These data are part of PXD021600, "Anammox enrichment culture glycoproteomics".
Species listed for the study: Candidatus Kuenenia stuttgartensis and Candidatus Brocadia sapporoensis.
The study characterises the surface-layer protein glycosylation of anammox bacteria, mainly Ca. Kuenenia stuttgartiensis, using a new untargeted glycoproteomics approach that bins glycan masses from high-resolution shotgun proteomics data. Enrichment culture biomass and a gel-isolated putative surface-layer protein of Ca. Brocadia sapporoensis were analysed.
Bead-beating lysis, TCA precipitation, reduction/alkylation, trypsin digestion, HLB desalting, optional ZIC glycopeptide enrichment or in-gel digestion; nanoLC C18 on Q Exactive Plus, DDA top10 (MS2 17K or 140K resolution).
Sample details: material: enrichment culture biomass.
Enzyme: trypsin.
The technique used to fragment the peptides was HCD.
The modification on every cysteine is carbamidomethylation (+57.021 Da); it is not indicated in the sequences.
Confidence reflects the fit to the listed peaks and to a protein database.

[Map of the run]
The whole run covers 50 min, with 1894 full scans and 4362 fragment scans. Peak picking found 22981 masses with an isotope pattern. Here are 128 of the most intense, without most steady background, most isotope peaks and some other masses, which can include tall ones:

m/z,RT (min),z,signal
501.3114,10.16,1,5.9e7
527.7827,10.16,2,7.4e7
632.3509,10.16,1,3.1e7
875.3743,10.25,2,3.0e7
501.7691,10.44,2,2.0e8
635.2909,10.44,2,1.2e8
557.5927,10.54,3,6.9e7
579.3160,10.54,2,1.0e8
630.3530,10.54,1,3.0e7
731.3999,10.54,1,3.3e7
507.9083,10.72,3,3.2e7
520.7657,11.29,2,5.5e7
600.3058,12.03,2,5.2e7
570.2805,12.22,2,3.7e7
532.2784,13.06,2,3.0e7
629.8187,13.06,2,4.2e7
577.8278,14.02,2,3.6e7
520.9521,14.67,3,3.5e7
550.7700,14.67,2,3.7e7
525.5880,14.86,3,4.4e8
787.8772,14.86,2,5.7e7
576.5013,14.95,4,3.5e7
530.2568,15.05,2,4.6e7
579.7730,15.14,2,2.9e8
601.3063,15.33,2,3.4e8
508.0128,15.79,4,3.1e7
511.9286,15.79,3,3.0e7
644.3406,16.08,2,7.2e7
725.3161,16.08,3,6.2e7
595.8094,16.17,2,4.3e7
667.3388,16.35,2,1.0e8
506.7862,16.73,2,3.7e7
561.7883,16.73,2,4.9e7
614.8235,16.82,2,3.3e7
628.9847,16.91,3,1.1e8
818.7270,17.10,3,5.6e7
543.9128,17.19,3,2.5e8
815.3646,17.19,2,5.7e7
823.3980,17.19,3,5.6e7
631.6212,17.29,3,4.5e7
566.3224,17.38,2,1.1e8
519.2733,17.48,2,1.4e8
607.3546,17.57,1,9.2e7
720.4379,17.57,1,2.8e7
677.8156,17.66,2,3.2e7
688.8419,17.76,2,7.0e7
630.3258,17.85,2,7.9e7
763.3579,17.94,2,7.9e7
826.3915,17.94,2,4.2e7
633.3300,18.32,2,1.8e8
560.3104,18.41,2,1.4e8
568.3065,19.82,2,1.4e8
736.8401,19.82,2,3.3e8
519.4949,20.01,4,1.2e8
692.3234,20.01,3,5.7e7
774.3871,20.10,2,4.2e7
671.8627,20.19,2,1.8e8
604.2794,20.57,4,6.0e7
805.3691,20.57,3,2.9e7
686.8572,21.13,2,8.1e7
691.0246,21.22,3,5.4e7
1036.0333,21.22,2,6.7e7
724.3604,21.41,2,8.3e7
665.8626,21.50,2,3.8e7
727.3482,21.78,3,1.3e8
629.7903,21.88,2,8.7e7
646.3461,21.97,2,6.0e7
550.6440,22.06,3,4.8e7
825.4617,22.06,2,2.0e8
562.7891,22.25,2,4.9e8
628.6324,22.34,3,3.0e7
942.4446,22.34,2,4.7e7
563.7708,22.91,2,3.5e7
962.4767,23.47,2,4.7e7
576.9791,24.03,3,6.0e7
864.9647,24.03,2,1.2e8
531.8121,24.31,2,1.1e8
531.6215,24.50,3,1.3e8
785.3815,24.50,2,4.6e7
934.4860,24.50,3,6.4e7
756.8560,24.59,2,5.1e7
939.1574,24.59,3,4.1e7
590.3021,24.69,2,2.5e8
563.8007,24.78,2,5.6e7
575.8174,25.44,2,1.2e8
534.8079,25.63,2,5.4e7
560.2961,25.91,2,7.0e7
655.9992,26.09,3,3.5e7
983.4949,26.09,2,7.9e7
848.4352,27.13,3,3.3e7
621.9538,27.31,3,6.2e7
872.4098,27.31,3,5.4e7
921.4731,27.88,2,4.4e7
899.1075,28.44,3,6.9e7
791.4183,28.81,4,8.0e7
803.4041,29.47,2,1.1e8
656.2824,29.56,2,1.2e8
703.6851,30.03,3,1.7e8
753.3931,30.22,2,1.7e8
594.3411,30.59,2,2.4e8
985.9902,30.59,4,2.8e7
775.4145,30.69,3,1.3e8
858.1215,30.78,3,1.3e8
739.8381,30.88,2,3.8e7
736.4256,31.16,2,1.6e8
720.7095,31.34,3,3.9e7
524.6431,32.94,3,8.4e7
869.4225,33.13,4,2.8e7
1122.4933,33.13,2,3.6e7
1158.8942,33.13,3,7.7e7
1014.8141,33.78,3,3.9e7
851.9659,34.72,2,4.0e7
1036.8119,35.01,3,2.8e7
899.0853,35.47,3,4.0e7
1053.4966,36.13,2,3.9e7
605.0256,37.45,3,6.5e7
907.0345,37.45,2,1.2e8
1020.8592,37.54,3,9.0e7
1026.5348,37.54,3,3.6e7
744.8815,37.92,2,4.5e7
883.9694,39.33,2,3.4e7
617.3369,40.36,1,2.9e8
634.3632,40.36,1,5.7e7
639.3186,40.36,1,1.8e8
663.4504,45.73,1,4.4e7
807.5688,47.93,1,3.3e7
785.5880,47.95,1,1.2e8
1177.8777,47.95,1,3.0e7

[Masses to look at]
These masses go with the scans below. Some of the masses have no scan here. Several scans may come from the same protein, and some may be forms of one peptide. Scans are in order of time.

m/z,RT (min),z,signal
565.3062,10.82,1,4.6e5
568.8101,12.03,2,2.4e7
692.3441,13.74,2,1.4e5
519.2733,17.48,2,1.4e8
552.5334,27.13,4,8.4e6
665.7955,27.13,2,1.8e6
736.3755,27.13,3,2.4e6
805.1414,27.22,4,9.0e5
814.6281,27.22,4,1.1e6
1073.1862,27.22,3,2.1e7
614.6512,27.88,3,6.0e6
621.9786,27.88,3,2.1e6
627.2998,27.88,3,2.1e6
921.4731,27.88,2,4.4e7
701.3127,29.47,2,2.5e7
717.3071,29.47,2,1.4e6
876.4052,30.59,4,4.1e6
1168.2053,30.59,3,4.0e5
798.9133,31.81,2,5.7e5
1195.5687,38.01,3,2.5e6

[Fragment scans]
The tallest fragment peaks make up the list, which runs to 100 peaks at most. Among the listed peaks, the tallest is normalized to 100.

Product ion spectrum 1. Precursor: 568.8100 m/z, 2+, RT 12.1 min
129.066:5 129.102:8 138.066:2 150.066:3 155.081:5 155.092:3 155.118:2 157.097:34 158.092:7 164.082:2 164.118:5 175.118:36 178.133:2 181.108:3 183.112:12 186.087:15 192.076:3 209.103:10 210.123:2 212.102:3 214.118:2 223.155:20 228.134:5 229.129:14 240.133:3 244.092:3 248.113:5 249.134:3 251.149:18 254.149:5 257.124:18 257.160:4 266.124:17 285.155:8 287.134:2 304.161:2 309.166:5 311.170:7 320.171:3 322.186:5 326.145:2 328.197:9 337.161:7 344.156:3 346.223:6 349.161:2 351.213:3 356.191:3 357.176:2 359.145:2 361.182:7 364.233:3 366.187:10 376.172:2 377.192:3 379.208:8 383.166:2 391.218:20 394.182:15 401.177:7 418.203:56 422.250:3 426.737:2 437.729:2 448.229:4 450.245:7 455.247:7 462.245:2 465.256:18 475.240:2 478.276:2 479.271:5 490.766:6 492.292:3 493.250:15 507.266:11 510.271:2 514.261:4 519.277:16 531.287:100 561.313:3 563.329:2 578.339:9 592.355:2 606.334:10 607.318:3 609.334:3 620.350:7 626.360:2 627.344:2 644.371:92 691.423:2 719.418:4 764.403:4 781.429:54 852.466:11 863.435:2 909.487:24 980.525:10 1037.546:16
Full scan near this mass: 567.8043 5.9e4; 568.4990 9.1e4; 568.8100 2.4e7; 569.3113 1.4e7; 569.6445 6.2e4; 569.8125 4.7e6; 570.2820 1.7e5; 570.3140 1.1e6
Matched peaks:
129.066	int. GA
129.102	a2
157.097	b2
158.092	y1-NH3
175.118	y1
181.108	int. AH-CO
186.087	int. GAG
209.103	int. AH
210.123	b3-H2O
223.155	int. HL-CO
228.134	b3
244.092	int. GGE
251.149	int. HL
257.124	int. GAGA
257.160	a4
266.124	int. GAH
285.155	b4
287.134	y2-NH3
304.161	y2
322.186	int. AHL
328.197	a5
337.161	int. AGAH
344.156	y3-NH3
356.191	b5
357.176	int. LGGE
361.182	y3
364.233	int. HLL
379.208	int. GAHL
391.218	y7++
401.177	y4-NH3
418.203	y4
426.737	y8++
455.247	y9++
465.256	a6
475.240	b6-H2O
490.766	y10++
493.250	b6
510.271	y11-H2O++
514.261	y5-NH3
519.277	y11++
531.287	y5
578.339	a7
606.334	b7
626.360	y6-H2O
627.344	y6-NH3
644.371	y6
691.423	a8
719.418	b8
764.403	y7-NH3
781.429	y7
852.466	y8
909.487	y9
980.525	y10
1037.546	y11
Sequence: VGAGAHLLGGER
Assignment confidence: firm
Other contenders: n/a
Source protein: Hydrazine synthase subunit alpha (kuste2861, Q1Q0T2, Kuenenia stuttgartiensis)

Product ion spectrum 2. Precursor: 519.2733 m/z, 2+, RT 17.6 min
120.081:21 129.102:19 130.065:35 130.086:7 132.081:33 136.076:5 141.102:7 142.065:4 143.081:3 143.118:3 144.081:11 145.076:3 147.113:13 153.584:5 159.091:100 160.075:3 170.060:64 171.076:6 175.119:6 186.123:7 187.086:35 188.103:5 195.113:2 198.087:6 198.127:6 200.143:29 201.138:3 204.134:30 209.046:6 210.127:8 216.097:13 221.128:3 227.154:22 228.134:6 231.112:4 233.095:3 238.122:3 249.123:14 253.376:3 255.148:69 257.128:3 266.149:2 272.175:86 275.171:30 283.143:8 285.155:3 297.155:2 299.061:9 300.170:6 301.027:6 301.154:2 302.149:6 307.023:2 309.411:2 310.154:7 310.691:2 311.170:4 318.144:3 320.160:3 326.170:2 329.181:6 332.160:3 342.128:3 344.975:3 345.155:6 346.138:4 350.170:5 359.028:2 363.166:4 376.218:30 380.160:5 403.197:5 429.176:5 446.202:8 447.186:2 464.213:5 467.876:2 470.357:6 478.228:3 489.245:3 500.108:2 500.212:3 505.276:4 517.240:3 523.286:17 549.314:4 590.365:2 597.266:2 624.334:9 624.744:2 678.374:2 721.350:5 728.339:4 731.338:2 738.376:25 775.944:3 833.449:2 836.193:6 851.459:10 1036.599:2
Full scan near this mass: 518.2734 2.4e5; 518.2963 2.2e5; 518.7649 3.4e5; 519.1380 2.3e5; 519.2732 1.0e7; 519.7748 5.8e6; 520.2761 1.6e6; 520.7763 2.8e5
Matched peaks:
120.081	imm. F
129.102	y1-H2O
130.086	y1-NH3
147.113	y1
159.091	imm. W
186.123	y2-H2O
204.134	y2
272.175	a2
275.171	y3
300.170	b2
302.149	int. FTA-H2O
311.170	int. INT-H2O
320.160	int. FTA
329.181	int. INT
332.160	int. TFT-H2O
345.155	int. NTF-H2O
350.170	int. TFT
363.166	int. NTF
376.218	y4
464.213	int. NTFT
505.276	y5-H2O
523.286	y5
624.334	y6
721.350	y7-NH3
738.376	y7
833.449	y8-H2O
851.459	y8
Sequence: WINTFTAGK
Assignment confidence: firm
Other contenders: n/a
Source protein: Hydrazine synthase subunit alpha (kuste2861, Q1Q0T2, Kuenenia stuttgartiensis)

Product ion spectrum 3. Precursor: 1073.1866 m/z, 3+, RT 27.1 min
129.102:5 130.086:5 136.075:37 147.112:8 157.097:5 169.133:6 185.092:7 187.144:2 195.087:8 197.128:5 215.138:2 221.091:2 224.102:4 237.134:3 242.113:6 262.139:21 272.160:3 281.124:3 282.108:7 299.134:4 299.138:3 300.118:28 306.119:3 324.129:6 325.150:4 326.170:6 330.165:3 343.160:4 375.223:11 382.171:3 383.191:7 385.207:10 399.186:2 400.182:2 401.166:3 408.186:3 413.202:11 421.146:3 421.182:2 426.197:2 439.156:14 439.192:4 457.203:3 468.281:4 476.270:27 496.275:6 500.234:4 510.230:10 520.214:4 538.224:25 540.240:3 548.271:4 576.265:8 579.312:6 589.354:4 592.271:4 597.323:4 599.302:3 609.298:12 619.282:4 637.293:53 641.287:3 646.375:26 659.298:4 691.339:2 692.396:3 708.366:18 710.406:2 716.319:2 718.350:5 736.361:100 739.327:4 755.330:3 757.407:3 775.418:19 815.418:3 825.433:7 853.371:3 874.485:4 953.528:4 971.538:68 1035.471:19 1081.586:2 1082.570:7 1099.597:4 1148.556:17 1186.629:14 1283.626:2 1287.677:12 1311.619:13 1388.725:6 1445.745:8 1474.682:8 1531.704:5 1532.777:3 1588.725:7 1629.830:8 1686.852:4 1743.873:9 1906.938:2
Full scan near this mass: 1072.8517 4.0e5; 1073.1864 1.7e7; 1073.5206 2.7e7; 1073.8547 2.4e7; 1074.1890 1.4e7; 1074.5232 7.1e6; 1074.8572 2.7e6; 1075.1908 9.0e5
Matched peaks:
129.102	y1-H2O
130.086	y1-NH3
136.075	imm. Y
147.112	y1
157.097	int. PS-CO
169.133	int. VP-CO
185.092	int. PS
187.144	int. LT-CO
195.087	b2
197.128	int. VP
215.138	int. LT
221.091	int. YG
224.102	int. GPS-H2O
242.113	int. GPS
262.139	y2
272.160	int. GLT
282.108	int. PSD-H2O
299.134	int. GGPS
300.118	int. PSD
306.119	b3-H2O
324.129	b3
326.170	int. PVE
330.165	int. TLD
343.160	int. PSGT
375.223	y3
383.191	int. PVEG
399.186	int. VPSD
401.166	int. GEDV
413.202	int. PSDI
421.146	b4-H2O
439.156	b4
476.270	y4
496.275	int. PVEGL
510.230	a5
520.214	b5-H2O
538.224	b5
576.265	int. PSDIY
589.354	y5
597.323	int. PVEGLT
609.298	a6
619.282	b6-H2O
637.293	b6
646.375	y6
708.366	a7
718.350	b7-H2O
736.361	b7
739.327	int. PSDIYY
757.407	y7-H2O
775.418	y7
815.418	y16++
874.485	y8
953.528	y9-H2O
971.538	y9
1035.471	b10
1081.586	y10-H2O
1082.570	y10-NH3
1099.597	y10
1148.556	b11
1186.629	y11
1283.626	a12
1287.677	y12
1311.619	b12
1388.725	y13
1445.745	y14
1474.682	b13
1531.704	b14
1532.777	y15
1588.725	b15
1629.830	y16
1686.852	y17
1743.873	y18
1906.938	y19
Sequence: HGEDVVVPSDIYYGGPSGTTSQPVEGLTLDK
Assignment confidence: firm
Other contenders: n/a
Source protein: Hydrazine synthase subunit alpha (kuste2861, Q1Q0T2, Kuenenia stuttgartiensis)

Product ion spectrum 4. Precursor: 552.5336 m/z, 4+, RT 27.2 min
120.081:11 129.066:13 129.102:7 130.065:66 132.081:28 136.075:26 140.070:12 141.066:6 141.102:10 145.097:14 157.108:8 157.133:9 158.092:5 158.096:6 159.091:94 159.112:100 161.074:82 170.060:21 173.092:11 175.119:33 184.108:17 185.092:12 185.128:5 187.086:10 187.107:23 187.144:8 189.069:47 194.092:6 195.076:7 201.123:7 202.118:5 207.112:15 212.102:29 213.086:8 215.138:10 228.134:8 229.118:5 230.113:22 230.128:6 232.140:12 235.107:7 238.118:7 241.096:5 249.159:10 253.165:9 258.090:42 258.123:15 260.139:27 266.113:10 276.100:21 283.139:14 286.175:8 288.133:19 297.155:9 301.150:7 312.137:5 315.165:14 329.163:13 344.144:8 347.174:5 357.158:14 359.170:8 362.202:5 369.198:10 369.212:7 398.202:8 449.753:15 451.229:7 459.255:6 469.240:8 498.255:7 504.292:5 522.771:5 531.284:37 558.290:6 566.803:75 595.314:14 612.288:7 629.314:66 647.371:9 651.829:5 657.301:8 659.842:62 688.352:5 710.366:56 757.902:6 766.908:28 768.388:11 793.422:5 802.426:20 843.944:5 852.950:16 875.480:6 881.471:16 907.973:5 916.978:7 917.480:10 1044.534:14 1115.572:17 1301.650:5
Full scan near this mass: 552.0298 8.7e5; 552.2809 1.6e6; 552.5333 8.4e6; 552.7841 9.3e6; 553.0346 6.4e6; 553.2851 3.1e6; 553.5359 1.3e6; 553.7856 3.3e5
Matched peaks:
136.075	imm. Y
145.097	int. TA-CO
157.108	y1-H2O
157.133	int. AL-CO
158.092	y1-NH3
159.091	imm. W
159.112	int. SV-CO
161.074	a2
173.092	int. TA
175.119	y1
185.128	int. AL
187.107	int. SV
187.144	int. LT-CO
189.069	b2
202.118	int. QT-CO
207.112	int. AY-CO
212.102	int. QT-H2O
215.138	int. LT
228.134	int. VQ
230.113	int. QT
232.140	y2
235.107	int. AY
258.090	b3-H2O
258.123	y4-NH3++
260.139	int. TW-CO
276.100	b3
283.139	int. QTA-H2O
286.175	int. TAL
288.133	int. TW
297.155	int. SVQ-H2O
301.150	int. QTA
315.165	int. SVQ
357.158	b4-H2O
359.170	int. TWA
369.198	y3
449.753	y7++
504.292	int. AYLR
522.771	y8-NH3++
531.284	y8++
558.290	y9-NH3++
566.803	y9++
612.288	y5-NH3
629.314	y5
657.301	b7-H2O
659.842	y10++
710.366	y11++
757.902	y12-H2O++
766.908	y12++
768.388	y6-NH3
793.422	y13-H2O++
802.426	y13++
843.944	y14-H2O++
852.950	y14++
881.471	y7-NH3
907.973	y15-H2O++
916.978	y15++
917.480	y15++ M+1
1044.534	y8-NH3
1115.572	y9-NH3
1301.650	y10-NH3
Sequence: GMSVQTALTWAYLRPYHGR
Assignment confidence: firm
Other contenders: n/a
Source protein: Hydrazine synthase subunit alpha (kuste2861, Q1Q0T2, Kuenenia stuttgartiensis)

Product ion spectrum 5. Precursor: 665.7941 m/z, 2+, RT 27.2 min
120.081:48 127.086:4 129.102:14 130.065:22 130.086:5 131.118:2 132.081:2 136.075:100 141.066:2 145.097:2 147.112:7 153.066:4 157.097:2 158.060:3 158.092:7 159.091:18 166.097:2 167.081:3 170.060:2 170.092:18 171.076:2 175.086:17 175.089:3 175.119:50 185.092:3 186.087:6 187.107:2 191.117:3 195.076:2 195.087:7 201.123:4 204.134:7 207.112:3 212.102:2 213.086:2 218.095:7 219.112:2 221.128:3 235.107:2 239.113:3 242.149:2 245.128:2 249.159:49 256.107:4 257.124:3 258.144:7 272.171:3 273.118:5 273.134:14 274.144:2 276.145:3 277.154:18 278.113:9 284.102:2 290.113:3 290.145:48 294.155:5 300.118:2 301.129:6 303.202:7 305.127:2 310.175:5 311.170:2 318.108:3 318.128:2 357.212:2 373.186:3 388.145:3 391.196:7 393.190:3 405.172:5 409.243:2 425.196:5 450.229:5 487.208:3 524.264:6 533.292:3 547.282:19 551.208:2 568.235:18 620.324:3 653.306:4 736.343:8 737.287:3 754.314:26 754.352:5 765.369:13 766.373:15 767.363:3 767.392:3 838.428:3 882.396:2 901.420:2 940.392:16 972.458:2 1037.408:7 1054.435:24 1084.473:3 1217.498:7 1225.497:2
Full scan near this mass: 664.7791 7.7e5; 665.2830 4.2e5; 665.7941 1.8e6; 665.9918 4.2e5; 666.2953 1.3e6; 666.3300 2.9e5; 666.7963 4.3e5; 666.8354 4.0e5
Matched peaks:
136.075	imm. Y
158.092	y1-NH3
159.091	imm. W
175.119	y1
249.159	a2
273.118	y2-NH3
273.134	int. NW-CO
277.154	b2
278.113	int. YN
290.145	y2
301.129	int. NW
373.186	b3-H2O
388.145	y3-NH3
391.196	b3
405.172	y3
487.208	int. NWW
551.208	y4-NH3
568.235	y4
737.287	y5-NH3
754.314	y5
940.392	y6
1037.408	y7-NH3
1054.435	y7
1217.498	y8
Sequence: LYNWWYDDR
Assignment confidence: firm
Other contenders: n/a
Source protein: Hydrazine synthase subunit alpha (kuste2861, Q1Q0T2, Kuenenia stuttgartiensis)

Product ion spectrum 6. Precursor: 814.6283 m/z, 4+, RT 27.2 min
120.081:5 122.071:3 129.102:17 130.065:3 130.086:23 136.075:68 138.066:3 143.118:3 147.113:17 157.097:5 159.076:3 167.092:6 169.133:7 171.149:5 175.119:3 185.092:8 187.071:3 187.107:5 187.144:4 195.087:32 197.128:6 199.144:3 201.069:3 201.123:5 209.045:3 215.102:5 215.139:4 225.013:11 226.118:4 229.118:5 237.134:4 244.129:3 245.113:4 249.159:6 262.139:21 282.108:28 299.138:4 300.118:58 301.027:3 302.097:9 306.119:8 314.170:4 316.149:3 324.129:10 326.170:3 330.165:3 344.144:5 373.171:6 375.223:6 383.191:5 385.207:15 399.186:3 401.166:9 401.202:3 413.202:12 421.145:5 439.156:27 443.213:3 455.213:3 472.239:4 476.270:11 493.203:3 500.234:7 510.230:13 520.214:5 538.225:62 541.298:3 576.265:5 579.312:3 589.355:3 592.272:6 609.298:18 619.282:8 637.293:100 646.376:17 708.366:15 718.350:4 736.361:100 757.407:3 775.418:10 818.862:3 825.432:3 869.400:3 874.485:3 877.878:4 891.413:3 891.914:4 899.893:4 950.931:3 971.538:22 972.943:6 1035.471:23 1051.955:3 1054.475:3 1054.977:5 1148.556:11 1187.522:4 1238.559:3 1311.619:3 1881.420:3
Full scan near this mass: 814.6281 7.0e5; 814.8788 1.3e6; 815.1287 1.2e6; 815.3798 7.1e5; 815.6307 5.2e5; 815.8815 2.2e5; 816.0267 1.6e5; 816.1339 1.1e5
Matched peaks: none
Sequence: unidentified

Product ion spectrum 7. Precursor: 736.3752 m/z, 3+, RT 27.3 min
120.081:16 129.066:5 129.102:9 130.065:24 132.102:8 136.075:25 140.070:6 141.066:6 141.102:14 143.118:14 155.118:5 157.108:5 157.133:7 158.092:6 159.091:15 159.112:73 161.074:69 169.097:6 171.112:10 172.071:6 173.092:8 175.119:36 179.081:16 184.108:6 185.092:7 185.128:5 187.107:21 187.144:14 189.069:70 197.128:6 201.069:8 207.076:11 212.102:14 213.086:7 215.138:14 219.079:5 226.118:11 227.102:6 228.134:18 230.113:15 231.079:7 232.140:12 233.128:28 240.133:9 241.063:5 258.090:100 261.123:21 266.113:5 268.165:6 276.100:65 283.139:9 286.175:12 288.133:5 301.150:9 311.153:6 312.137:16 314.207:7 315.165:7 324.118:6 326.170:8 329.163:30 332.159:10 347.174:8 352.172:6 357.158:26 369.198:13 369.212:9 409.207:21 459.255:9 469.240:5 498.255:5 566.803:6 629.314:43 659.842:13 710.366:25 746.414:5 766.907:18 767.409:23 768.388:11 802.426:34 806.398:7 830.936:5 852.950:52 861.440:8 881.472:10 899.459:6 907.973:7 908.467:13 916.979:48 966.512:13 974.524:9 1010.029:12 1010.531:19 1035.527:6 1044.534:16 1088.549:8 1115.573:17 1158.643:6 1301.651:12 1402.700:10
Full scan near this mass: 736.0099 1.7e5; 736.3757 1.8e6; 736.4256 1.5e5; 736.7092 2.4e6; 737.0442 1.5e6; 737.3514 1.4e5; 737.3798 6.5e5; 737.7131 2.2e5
Same neutral mass as scan 4, at another charge and at about the same time. The peaks in common include that scan's y5, y9++, y10++, y11++, y12++, y13++, y14++ and y15++.
Matched peaks:
136.075	imm. Y
157.108	y1-H2O
157.133	int. AL-CO
158.092	y1-NH3
159.091	imm. W
159.112	int. SV-CO
161.074	a2
169.097	int. SV-H2O
173.092	int. TA
175.119	y1
185.128	int. AL
187.107	int. SV
187.144	int. LT-CO
189.069	b2
197.128	int. LT-H2O
201.069	int. MS-H2O
212.102	int. QT-H2O
215.138	int. LT
219.079	int. MS
228.134	int. VQ
230.113	int. QT
232.140	y2
233.128	int. PY-CO
258.090	b3-H2O
261.123	int. PY
268.165	int. TAL-H2O
276.100	b3
283.139	int. QTA-H2O
286.175	int. TAL
288.133	int. TW
301.150	int. QTA
315.165	int. SVQ
352.172	y3-NH3
357.158	b4-H2O
369.198	y3
566.803	y9++
629.314	y5
659.842	y10++
710.366	y11++
766.907	y12++
767.409	y12++ M+1
768.388	y6-NH3
802.426	y13++
852.950	y14++
881.472	y7-NH3
907.973	y15-H2O++
908.467	y15-NH3++
916.979	y15++
966.512	y16++
1010.029	y17++
1010.531	y17++ M+1
1044.534	y8-NH3
1115.573	y9-NH3
1301.651	y10-NH3
1402.700	y11-NH3
Sequence: GMSVQTALTWAYLRPYHGR
Assignment confidence: firm
Other contenders: n/a
Source protein: Hydrazine synthase subunit alpha (kuste2861, Q1Q0T2, Kuenenia stuttgartiensis)

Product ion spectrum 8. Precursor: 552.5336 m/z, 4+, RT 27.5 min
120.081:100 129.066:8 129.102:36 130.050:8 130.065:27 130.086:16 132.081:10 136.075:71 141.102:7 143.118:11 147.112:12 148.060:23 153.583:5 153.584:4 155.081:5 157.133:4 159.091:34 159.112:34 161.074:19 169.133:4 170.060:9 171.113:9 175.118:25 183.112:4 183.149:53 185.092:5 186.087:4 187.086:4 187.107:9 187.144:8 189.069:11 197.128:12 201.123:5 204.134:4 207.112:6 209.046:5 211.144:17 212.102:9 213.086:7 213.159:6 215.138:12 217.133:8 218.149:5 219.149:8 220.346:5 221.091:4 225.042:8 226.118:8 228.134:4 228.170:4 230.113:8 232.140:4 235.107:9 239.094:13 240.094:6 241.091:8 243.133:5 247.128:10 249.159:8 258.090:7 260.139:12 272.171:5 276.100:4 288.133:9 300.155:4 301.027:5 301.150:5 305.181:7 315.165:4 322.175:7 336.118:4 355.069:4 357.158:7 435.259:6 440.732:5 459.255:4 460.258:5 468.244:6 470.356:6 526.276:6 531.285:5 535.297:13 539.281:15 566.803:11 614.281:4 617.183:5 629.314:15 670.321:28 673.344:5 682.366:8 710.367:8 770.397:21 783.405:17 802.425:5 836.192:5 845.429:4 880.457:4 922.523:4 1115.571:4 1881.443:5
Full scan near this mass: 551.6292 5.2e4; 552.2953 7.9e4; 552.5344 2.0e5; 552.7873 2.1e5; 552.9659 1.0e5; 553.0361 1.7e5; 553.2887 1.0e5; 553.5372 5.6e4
Same precursor as scan 4 and at about the same time. Shared peaks include scan 4's b3, y1, y2, y5, y8++, y9++, y11++ and y13++.
Matched peaks:
136.075	imm. Y
159.091	imm. W
161.074	a2
175.118	y1
189.069	b2
232.140	y2
258.090	b3-H2O
276.100	b3
301.150	int. QTA
315.165	int. SVQ
357.158	b4-H2O
531.285	y8++
566.803	y9++
629.314	y5
710.367	y11++
802.425	y13++
1115.571	y9-NH3
Sequence: GMSVQTALTWAYLRPYHGR
Assignment confidence: firm
Other contenders: n/a
Source protein: Hydrazine synthase subunit alpha (kuste2861, Q1Q0T2, Kuenenia stuttgartiensis)

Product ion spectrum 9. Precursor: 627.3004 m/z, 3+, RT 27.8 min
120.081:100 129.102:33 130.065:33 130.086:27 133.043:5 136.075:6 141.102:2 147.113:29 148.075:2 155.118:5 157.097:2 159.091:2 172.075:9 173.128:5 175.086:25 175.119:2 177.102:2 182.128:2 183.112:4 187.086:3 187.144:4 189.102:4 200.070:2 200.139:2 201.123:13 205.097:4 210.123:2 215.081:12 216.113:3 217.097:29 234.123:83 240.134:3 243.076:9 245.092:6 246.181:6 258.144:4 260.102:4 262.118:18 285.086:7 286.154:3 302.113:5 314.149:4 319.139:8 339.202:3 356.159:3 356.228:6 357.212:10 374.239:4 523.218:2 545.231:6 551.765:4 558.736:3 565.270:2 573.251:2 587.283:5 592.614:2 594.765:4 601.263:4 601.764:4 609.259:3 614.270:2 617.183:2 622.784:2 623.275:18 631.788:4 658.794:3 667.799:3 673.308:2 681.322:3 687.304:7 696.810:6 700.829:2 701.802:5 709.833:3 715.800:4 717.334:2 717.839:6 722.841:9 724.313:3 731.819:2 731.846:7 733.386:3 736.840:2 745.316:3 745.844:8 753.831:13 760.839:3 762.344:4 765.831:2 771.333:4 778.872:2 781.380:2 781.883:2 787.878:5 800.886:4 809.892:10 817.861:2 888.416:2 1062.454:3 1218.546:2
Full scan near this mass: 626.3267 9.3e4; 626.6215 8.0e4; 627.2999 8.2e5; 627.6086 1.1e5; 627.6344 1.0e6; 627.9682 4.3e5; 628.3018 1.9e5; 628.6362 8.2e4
Matched peaks:
120.081	imm. F
129.102	y1-H2O
130.086	y1-NH3
136.075	imm. Y
147.113	y1
157.097	int. GV
173.128	int. VT-CO
177.102	int. FG-CO
183.112	int. VT-H2O
201.123	int. VT
205.097	int. FG
234.123	a2
240.134	int. GVT-H2O
245.092	b2-NH3
246.181	y2
258.144	int. GVT
262.118	b2
302.113	b3-NH3
319.139	b3
356.228	y3-H2O
357.212	y3-NH3
374.239	y3
523.218	y8-NH3++
573.251	y9-H2O++
622.784	y10-H2O++
623.275	y10-NH3++
631.788	y10++
681.322	y11++
722.841	y12-H2O++
731.846	y12++
771.333	y6
781.380	y13++
781.883	y13++ M+1
800.886	y14-H2O++
809.892	y14++
1062.454	y8
Sequence: NFGVTVVTYQPFDQVK plus a calcium ion in place of two protons (+37.947 Da), site not determined
Assignment confidence: good
Other contenders: n/a
Source protein: Hydrazine synthase subunit alpha (kuste2861, Q1Q0T2, Kuenenia stuttgartiensis)

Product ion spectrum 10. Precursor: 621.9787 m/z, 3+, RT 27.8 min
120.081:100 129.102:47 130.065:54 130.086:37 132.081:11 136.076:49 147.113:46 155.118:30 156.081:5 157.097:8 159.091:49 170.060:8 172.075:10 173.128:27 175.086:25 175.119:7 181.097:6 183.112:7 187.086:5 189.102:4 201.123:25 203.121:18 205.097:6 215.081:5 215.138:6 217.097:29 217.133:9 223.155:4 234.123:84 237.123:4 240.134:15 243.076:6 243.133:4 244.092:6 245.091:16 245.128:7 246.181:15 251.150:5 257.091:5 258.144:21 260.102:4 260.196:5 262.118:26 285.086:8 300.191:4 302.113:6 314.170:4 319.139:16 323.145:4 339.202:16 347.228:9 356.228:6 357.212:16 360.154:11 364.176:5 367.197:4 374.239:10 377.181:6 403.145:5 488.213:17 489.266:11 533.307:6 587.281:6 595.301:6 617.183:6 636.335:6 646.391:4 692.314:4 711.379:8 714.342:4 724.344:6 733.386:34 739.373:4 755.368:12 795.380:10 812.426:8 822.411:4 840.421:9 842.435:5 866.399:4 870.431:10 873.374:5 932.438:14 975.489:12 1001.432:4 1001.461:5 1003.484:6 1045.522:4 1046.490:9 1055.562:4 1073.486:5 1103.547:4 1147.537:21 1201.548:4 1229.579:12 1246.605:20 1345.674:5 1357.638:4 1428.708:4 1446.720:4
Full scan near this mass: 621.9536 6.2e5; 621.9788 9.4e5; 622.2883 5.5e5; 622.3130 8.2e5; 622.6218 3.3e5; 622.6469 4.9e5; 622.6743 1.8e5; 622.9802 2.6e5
Matched peaks: none
Sequence: no reliable match

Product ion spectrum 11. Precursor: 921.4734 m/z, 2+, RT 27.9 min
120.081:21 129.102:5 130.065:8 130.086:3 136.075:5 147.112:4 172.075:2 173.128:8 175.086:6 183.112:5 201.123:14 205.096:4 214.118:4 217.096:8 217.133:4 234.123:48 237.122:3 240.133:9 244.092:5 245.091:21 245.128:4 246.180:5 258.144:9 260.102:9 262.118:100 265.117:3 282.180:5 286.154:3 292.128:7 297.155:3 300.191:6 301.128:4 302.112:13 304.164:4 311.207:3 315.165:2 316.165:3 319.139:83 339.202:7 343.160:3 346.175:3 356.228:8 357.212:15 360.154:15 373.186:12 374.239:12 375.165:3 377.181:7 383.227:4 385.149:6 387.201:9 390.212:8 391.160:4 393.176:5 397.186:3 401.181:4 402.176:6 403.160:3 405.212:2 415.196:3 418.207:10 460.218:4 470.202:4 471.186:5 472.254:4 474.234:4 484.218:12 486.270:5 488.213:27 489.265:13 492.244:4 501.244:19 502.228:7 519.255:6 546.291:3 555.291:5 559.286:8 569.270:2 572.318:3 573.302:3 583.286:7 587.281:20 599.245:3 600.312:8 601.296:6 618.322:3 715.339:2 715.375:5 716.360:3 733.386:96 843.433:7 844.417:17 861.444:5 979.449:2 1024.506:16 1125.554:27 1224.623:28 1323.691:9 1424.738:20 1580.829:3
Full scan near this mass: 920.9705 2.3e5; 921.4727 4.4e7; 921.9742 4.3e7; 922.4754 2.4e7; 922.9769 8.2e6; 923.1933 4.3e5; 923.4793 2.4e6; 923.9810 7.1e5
Against scan 9, the neutral mass is about 37.95 Da lighter. Recurring here: that scan's b2, b3, y1, y2 and y3. Moved by the same mass: that scan's y6 to 733.386, y8 to 1024.506.
Matched peaks:
120.081	imm. F
129.102	y1-H2O
130.086	y1-NH3
136.075	imm. Y
147.112	y1
173.128	int. VT-CO
183.112	int. VT-H2O
201.123	int. VT
205.096	int. FG
217.133	int. PF-CO
234.123	a2
237.122	int. TY-CO
240.133	int. GVT-H2O
244.092	int. DQ
245.091	b2-NH3
245.128	int. PF
246.180	y2
258.144	int. GVT
262.118	b2
265.117	int. TY
282.180	int. VTV-H2O
292.128	int. YQ
300.191	int. VTV
301.128	b3-H2O
302.112	b3-NH3
304.164	int. FGV
319.139	b3
343.160	int. DQV
356.228	y3-H2O
357.212	y3-NH3
360.154	int. PFD
373.186	int. QPF
374.239	y3
375.165	int. TYQ-H2O
390.212	a4
391.160	int. FDQ
393.176	int. TYQ
401.181	b4-NH3
405.212	int. FGVT
418.207	b4
488.213	int. QPFD
489.265	y4
492.244	int. VTYQ
501.244	b5-H2O
502.228	b5-NH3
519.255	b5
587.281	int. PFDQV
600.312	b6-H2O
601.296	b6-NH3
618.322	b6
715.375	y6-H2O
716.360	y6-NH3
733.386	y6
843.433	y7-H2O
844.417	y7-NH3
861.444	y7
1024.506	y8
1125.554	y9
1224.623	y10
1323.691	y11
1424.738	y12
1580.829	y14
Sequence: NFGVTVVTYQPFDQVK
Assignment confidence: firm
Other contenders: n/a
Source protein: Hydrazine synthase subunit alpha (kuste2861, Q1Q0T2, Kuenenia stuttgartiensis)

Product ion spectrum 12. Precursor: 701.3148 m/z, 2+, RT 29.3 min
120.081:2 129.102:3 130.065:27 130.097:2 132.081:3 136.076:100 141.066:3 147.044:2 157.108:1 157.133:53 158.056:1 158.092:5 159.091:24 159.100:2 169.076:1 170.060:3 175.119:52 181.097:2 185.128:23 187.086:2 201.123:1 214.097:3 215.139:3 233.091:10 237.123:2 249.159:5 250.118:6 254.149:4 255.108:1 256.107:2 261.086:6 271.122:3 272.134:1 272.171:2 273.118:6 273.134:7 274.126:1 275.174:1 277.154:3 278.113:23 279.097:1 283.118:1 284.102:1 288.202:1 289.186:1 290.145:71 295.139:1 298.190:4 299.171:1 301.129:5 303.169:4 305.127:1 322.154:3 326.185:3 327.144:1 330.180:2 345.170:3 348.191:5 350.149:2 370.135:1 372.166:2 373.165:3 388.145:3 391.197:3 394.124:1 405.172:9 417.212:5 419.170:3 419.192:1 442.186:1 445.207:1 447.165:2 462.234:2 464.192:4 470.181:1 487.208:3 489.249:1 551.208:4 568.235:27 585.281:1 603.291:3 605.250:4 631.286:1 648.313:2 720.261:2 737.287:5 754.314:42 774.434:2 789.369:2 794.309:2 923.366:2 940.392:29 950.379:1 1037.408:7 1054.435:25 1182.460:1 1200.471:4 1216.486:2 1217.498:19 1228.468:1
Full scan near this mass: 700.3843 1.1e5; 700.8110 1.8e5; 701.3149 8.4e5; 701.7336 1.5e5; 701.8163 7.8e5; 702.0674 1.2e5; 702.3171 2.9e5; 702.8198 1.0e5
Relative to scan 5, this peptide measures about 71.04 Da heavier. Recurring here: scan 5's y1, y2, y3, y4, y5, y6, y7 and y8. Moved by the same mass: that scan's b2 to 348.191 (b3 here), b3 to 462.234 (b4 here).
Matched peaks:
136.076	imm. Y
157.108	y1-H2O
157.133	a2
158.092	y1-NH3
159.091	imm. W
175.119	y1
185.128	b2
249.159	int. LY-CO
250.118	int. YN-CO
272.134	y2-H2O
273.118	y2-NH3
273.134	int. NW-CO
277.154	int. LY
278.113	int. YN
279.097	int. YD
290.145	y2
301.129	int. NW
322.154	int. WY-CO
330.180	b3-H2O
345.170	int. WW-CO
348.191	b3
350.149	int. WY
373.165	int. WW
388.145	y3-NH3
391.197	int. LYN
394.124	int. YDD
405.172	y3
445.207	b4-NH3
462.234	b4
464.192	int. YNW
487.208	int. NWW
551.208	y4-NH3
568.235	y4
631.286	b5-NH3
648.313	b5
737.287	y5-NH3
754.314	y5
923.366	y6-NH3
940.392	y6
1037.408	y7-NH3
1054.435	y7
1200.471	y8-NH3
1217.498	y8
Sequence: ALYNWWYDDR
Assignment confidence: firm
Other contenders: n/a
Source protein: Hydrazine synthase subunit alpha (kuste2861, Q1Q0T2, Kuenenia stuttgartiensis)

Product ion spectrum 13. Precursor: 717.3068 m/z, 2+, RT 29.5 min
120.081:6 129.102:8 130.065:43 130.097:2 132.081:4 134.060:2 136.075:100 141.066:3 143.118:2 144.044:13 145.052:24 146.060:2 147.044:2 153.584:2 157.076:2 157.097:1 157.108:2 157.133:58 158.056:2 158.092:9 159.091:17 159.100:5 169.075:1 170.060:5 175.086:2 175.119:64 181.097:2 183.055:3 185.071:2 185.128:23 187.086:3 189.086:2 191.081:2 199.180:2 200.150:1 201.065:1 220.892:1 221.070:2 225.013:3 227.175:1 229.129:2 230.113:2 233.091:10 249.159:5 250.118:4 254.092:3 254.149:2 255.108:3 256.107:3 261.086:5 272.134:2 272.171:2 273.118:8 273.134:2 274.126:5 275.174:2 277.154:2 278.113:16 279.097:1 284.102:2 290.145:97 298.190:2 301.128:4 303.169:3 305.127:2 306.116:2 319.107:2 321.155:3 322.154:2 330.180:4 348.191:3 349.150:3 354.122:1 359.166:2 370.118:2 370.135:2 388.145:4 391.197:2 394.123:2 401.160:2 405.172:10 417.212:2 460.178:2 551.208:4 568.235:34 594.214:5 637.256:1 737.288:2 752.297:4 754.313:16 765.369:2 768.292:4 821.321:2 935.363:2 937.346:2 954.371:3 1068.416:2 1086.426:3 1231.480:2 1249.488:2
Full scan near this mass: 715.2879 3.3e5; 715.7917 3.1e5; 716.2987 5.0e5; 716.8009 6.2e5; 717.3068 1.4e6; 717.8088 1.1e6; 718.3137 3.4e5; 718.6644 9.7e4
Compared with scan 12, this peptide measures about 31.98 Da heavier. Shared peaks include scan 12's b2, b3, y1, y2, y3, y4 and y5. Shifted by that mass: that scan's y7 to 1086.426, y8 to 1249.488.
Matched peaks:
136.075	imm. Y
157.108	y1-H2O
157.133	a2
158.092	y1-NH3
159.091	imm. W
175.119	y1
185.128	b2
249.159	int. LY-CO
250.118	int. YN-CO
272.134	y2-H2O
273.118	y2-NH3
277.154	int. LY
278.113	int. YN
279.097	int. YD
290.145	y2
330.180	b3-H2O
348.191	b3
388.145	y3-NH3
391.197	int. LYN
394.123	int. YDD
405.172	y3
551.208	y4-NH3
568.235	y4
737.288	y5-NH3
754.313	y5
954.371	y6-H2O
1068.416	y7-H2O
1086.426	y7
1231.480	y8-H2O
1249.488	y8
Sequence: ALYNW(diox)WYDDR
Assignment confidence: good
Other contenders: n/a
Source protein: Hydrazine synthase subunit alpha (kuste2861, Q1Q0T2, Kuenenia stuttgartiensis)

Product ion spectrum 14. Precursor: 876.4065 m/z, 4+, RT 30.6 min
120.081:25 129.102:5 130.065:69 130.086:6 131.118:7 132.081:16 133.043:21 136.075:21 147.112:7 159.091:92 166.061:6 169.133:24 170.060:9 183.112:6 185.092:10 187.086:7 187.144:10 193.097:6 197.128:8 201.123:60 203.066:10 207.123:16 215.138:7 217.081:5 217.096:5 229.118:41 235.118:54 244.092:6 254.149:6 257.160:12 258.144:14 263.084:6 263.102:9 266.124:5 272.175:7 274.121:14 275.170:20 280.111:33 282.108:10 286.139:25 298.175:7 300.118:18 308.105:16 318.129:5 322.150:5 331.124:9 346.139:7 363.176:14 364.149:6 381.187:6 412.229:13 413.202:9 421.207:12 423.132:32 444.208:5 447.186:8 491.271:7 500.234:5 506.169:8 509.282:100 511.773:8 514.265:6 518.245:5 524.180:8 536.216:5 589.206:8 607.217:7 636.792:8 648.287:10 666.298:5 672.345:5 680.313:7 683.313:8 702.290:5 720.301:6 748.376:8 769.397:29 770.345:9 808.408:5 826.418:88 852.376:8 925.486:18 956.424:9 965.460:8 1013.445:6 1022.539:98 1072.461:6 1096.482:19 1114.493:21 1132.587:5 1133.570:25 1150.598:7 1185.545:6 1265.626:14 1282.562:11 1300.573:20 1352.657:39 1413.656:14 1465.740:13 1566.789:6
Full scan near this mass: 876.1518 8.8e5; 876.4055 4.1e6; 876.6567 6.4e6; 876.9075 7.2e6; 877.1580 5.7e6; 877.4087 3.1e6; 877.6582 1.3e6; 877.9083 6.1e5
Matched peaks:
120.081	imm. F
129.102	y1-H2O
130.086	y1-NH3
133.043	imm. C(cam)
136.075	imm. Y
147.112	y1
159.091	imm. W
169.133	int. PV-CO
187.144	int. TL-CO
197.128	int. PV
201.123	a2
203.066	int. SD
207.123	int. PH-CO
215.138	int. TL
217.081	int. DT
229.118	b2
235.118	int. PH
244.092	int. DQ
254.149	int. PVG
257.160	y2-H2O
258.144	a3
263.102	int. FD
266.124	int. HQ
274.121	int. IC
275.170	y2
280.111	int. CF-CO
286.139	b3
300.118	int. DTT-H2O
308.105	int. CF
318.129	int. DTT
322.150	int. PHS
331.124	int. SDQ
346.139	int. FDT-H2O
363.176	int. PHQ
364.149	int. FDT
412.229	y3
423.132	int. CFD
444.208	int. LSDQ
447.186	int. EGYP
491.271	y4-H2O
509.282	y4
511.773	y9++
514.265	int. PVGPY
524.180	int. CFDT
536.216	int. ICFD
666.298	int. PHSWGT
672.345	y5
683.313	b6
769.397	y6
770.345	b7
826.418	y7
925.486	y8
956.424	b8
965.460	y17++
1013.445	b9
1022.539	y9
1096.482	b10-H2O
1114.493	b10
1133.570	y10-NH3
1150.598	y10
1265.626	y11
1282.562	b11-H2O
1300.573	b11
1352.657	y12
1413.656	b12
1465.740	y13
1566.789	y14
Sequence: VEGYPHSWGTWICFDTTLSDQPVGPYPHQK
Assignment confidence: firm
Other contenders: n/a
Source protein: Hydrazine synthase subunit alpha (kuste2861, Q1Q0T2, Kuenenia stuttgartiensis)

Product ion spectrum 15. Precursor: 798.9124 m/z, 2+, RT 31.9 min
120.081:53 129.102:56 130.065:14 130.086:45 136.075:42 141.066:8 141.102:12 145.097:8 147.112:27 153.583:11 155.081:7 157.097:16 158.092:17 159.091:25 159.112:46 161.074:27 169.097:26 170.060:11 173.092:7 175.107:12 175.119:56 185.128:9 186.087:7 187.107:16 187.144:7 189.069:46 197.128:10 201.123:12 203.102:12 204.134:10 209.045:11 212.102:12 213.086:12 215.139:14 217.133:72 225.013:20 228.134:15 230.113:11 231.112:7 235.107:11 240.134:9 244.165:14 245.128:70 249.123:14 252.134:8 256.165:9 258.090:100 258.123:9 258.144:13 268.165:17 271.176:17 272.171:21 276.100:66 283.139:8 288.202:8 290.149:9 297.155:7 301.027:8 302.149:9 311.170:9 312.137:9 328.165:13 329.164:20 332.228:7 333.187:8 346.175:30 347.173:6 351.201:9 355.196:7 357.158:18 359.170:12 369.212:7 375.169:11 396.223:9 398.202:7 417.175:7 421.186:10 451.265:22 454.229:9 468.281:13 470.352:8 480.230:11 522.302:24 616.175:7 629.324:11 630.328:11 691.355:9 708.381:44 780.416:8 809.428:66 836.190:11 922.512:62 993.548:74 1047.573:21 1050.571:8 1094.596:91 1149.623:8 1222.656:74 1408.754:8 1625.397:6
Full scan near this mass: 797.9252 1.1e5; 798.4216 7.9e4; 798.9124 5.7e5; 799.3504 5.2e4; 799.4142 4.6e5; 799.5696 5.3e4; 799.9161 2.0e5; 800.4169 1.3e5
Against scan 7, the neutral mass is about 610.29 Da lighter. Shared peaks include that scan's b2, b3 and y1.
Matched peaks:
136.075	imm. Y
145.097	int. TA-CO
155.081	int. TA-H2O
158.092	y1-NH3
159.091	imm. W
159.112	int. SV-CO
161.074	a2
169.097	int. SV-H2O
173.092	int. TA
175.119	y1
185.128	int. AL
187.107	int. SV
187.144	int. LT-CO
189.069	b2
197.128	int. LT-H2O
212.102	int. QT-H2O
215.139	int. LT
228.134	int. VQ
230.113	int. QT
235.107	int. AY
258.090	b3-H2O
258.123	int. WA
271.176	y2-NH3
276.100	b3
288.202	y2
347.173	a4
357.158	b4-H2O
359.170	int. TWA
375.169	b4
421.186	int. WAY
451.265	y3
522.302	y4
691.355	y5-NH3
708.381	y5
809.428	y6
922.512	y7
993.548	y8
1094.596	y9
1222.656	y10
1408.754	y12
Sequence: GMSVQTALTWAYLR
Assignment confidence: firm
Other contenders: n/a
Source protein: Hydrazine synthase subunit alpha (kuste2861, Q1Q0T2, Kuenenia stuttgartiensis)

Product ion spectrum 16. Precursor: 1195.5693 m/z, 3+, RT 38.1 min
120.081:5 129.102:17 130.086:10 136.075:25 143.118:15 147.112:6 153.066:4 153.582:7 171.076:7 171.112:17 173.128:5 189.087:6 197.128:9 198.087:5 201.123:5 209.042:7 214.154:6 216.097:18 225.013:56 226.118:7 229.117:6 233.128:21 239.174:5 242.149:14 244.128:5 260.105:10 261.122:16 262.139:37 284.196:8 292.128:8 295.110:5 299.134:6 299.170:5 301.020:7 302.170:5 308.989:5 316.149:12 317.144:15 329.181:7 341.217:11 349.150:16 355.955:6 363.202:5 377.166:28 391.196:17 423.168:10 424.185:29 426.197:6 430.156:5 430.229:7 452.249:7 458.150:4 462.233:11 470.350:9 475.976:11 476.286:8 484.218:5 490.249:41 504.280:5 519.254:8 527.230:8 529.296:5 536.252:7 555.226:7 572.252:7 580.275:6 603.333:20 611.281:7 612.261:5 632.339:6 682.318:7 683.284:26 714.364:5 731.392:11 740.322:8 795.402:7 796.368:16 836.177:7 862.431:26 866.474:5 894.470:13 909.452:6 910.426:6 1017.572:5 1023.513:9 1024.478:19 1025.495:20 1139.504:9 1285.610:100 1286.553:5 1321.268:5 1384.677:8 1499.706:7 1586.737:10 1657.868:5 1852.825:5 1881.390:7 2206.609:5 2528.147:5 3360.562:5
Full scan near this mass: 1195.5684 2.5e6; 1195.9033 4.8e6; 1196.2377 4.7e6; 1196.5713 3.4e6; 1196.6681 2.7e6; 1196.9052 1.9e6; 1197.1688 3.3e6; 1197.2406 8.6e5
Matched peaks:
129.102	y1-H2O
130.086	y1-NH3
136.075	imm. Y
143.118	a2
147.112	y1
171.112	b2
173.128	int. TV-CO
189.087	y3++
197.128	int. VP
198.087	int. SQ-H2O
201.123	int. TV
214.154	int. QL-CO
216.097	int. SQ
229.117	int. VE
233.128	int. PY-CO
242.149	int. QL
244.128	y2-H2O
260.105	int. MQ
261.122	int. PY
262.139	y2
284.196	b3
292.128	int. YQ
295.110	int. YM
299.134	int. TSQ-H2O
302.170	y5++
316.149	int. VES
317.144	int. TSQ
329.181	int. SQL
341.217	b4
349.150	int. GYQ
377.166	y3
391.196	int. QYV
423.168	int. YMQ
424.185	int. PYY
430.229	int. TSQL
462.233	int. IGYQ
476.286	a5
490.249	y4
504.280	b5
536.252	int. YMQI
555.226	int. PYYM
603.333	y5
632.339	b6
683.284	int. PYYMQ
714.364	y6-NH3
731.392	y6
795.402	b7
796.368	int. PYYMQI
862.431	y7
866.474	a8
894.470	b8
1023.513	b9
1025.495	y8
1285.610	y10
1384.677	y11
1499.706	y12
1586.737	y13
Sequence: GIIGYQYVESDGSTVTSQLSDVPYYMQILDDK
Assignment confidence: firm
Other contenders: n/a
Source protein: Hydrazine synthase subunit alpha (kuste2861, Q1Q0T2, Kuenenia stuttgartiensis)

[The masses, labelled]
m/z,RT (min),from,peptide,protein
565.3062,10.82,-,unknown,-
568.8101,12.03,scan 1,VGAGAHLLGGER,kuste2861
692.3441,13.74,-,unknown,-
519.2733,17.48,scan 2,WINTFTAGK,kuste2861
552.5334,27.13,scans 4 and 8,GMSVQTALTWAYLRPYHGR,kuste2861
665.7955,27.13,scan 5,LYNWWYDDR,kuste2861
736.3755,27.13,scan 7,GMSVQTALTWAYLRPYHGR,kuste2861
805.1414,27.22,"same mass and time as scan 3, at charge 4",HGEDVVVPSDIYYGGPSGTTSQPVEGLTLDK,kuste2861
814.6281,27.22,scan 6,unknown,-
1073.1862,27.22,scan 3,HGEDVVVPSDIYYGGPSGTTSQPVEGLTLDK,kuste2861
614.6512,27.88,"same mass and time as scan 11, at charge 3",NFGVTVVTYQPFDQVK,kuste2861
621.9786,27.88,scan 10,unknown,-
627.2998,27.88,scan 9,"NFGVTVVTYQPFDQVK plus a calcium ion in place of two protons (+37.947 Da), site not determined",kuste2861
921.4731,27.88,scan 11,NFGVTVVTYQPFDQVK,kuste2861
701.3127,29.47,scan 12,ALYNWWYDDR,kuste2861
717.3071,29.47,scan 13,ALYNW(diox)WYDDR,kuste2861
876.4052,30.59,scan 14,VEGYPHSWGTWICFDTTLSDQPVGPYPHQK,kuste2861
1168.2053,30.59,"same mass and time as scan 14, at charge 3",VEGYPHSWGTWICFDTTLSDQPVGPYPHQK,kuste2861
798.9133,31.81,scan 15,GMSVQTALTWAYLR,kuste2861
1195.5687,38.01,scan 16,GIIGYQYVESDGSTVTSQLSDVPYYMQILDDK,kuste2861

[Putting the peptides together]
- Scans 1, 2, 3, 4, 5, 7, 8, 9, 11, 12, 13, 14, 15 and 16: 10 peptides of Hydrazine synthase subunit alpha (kuste2861, Q1Q0T2, Kuenenia stuttgartiensis). These scans cover residues 423-477, 507-518, 531-581, 603-612 and 637-667 of its 809 residues.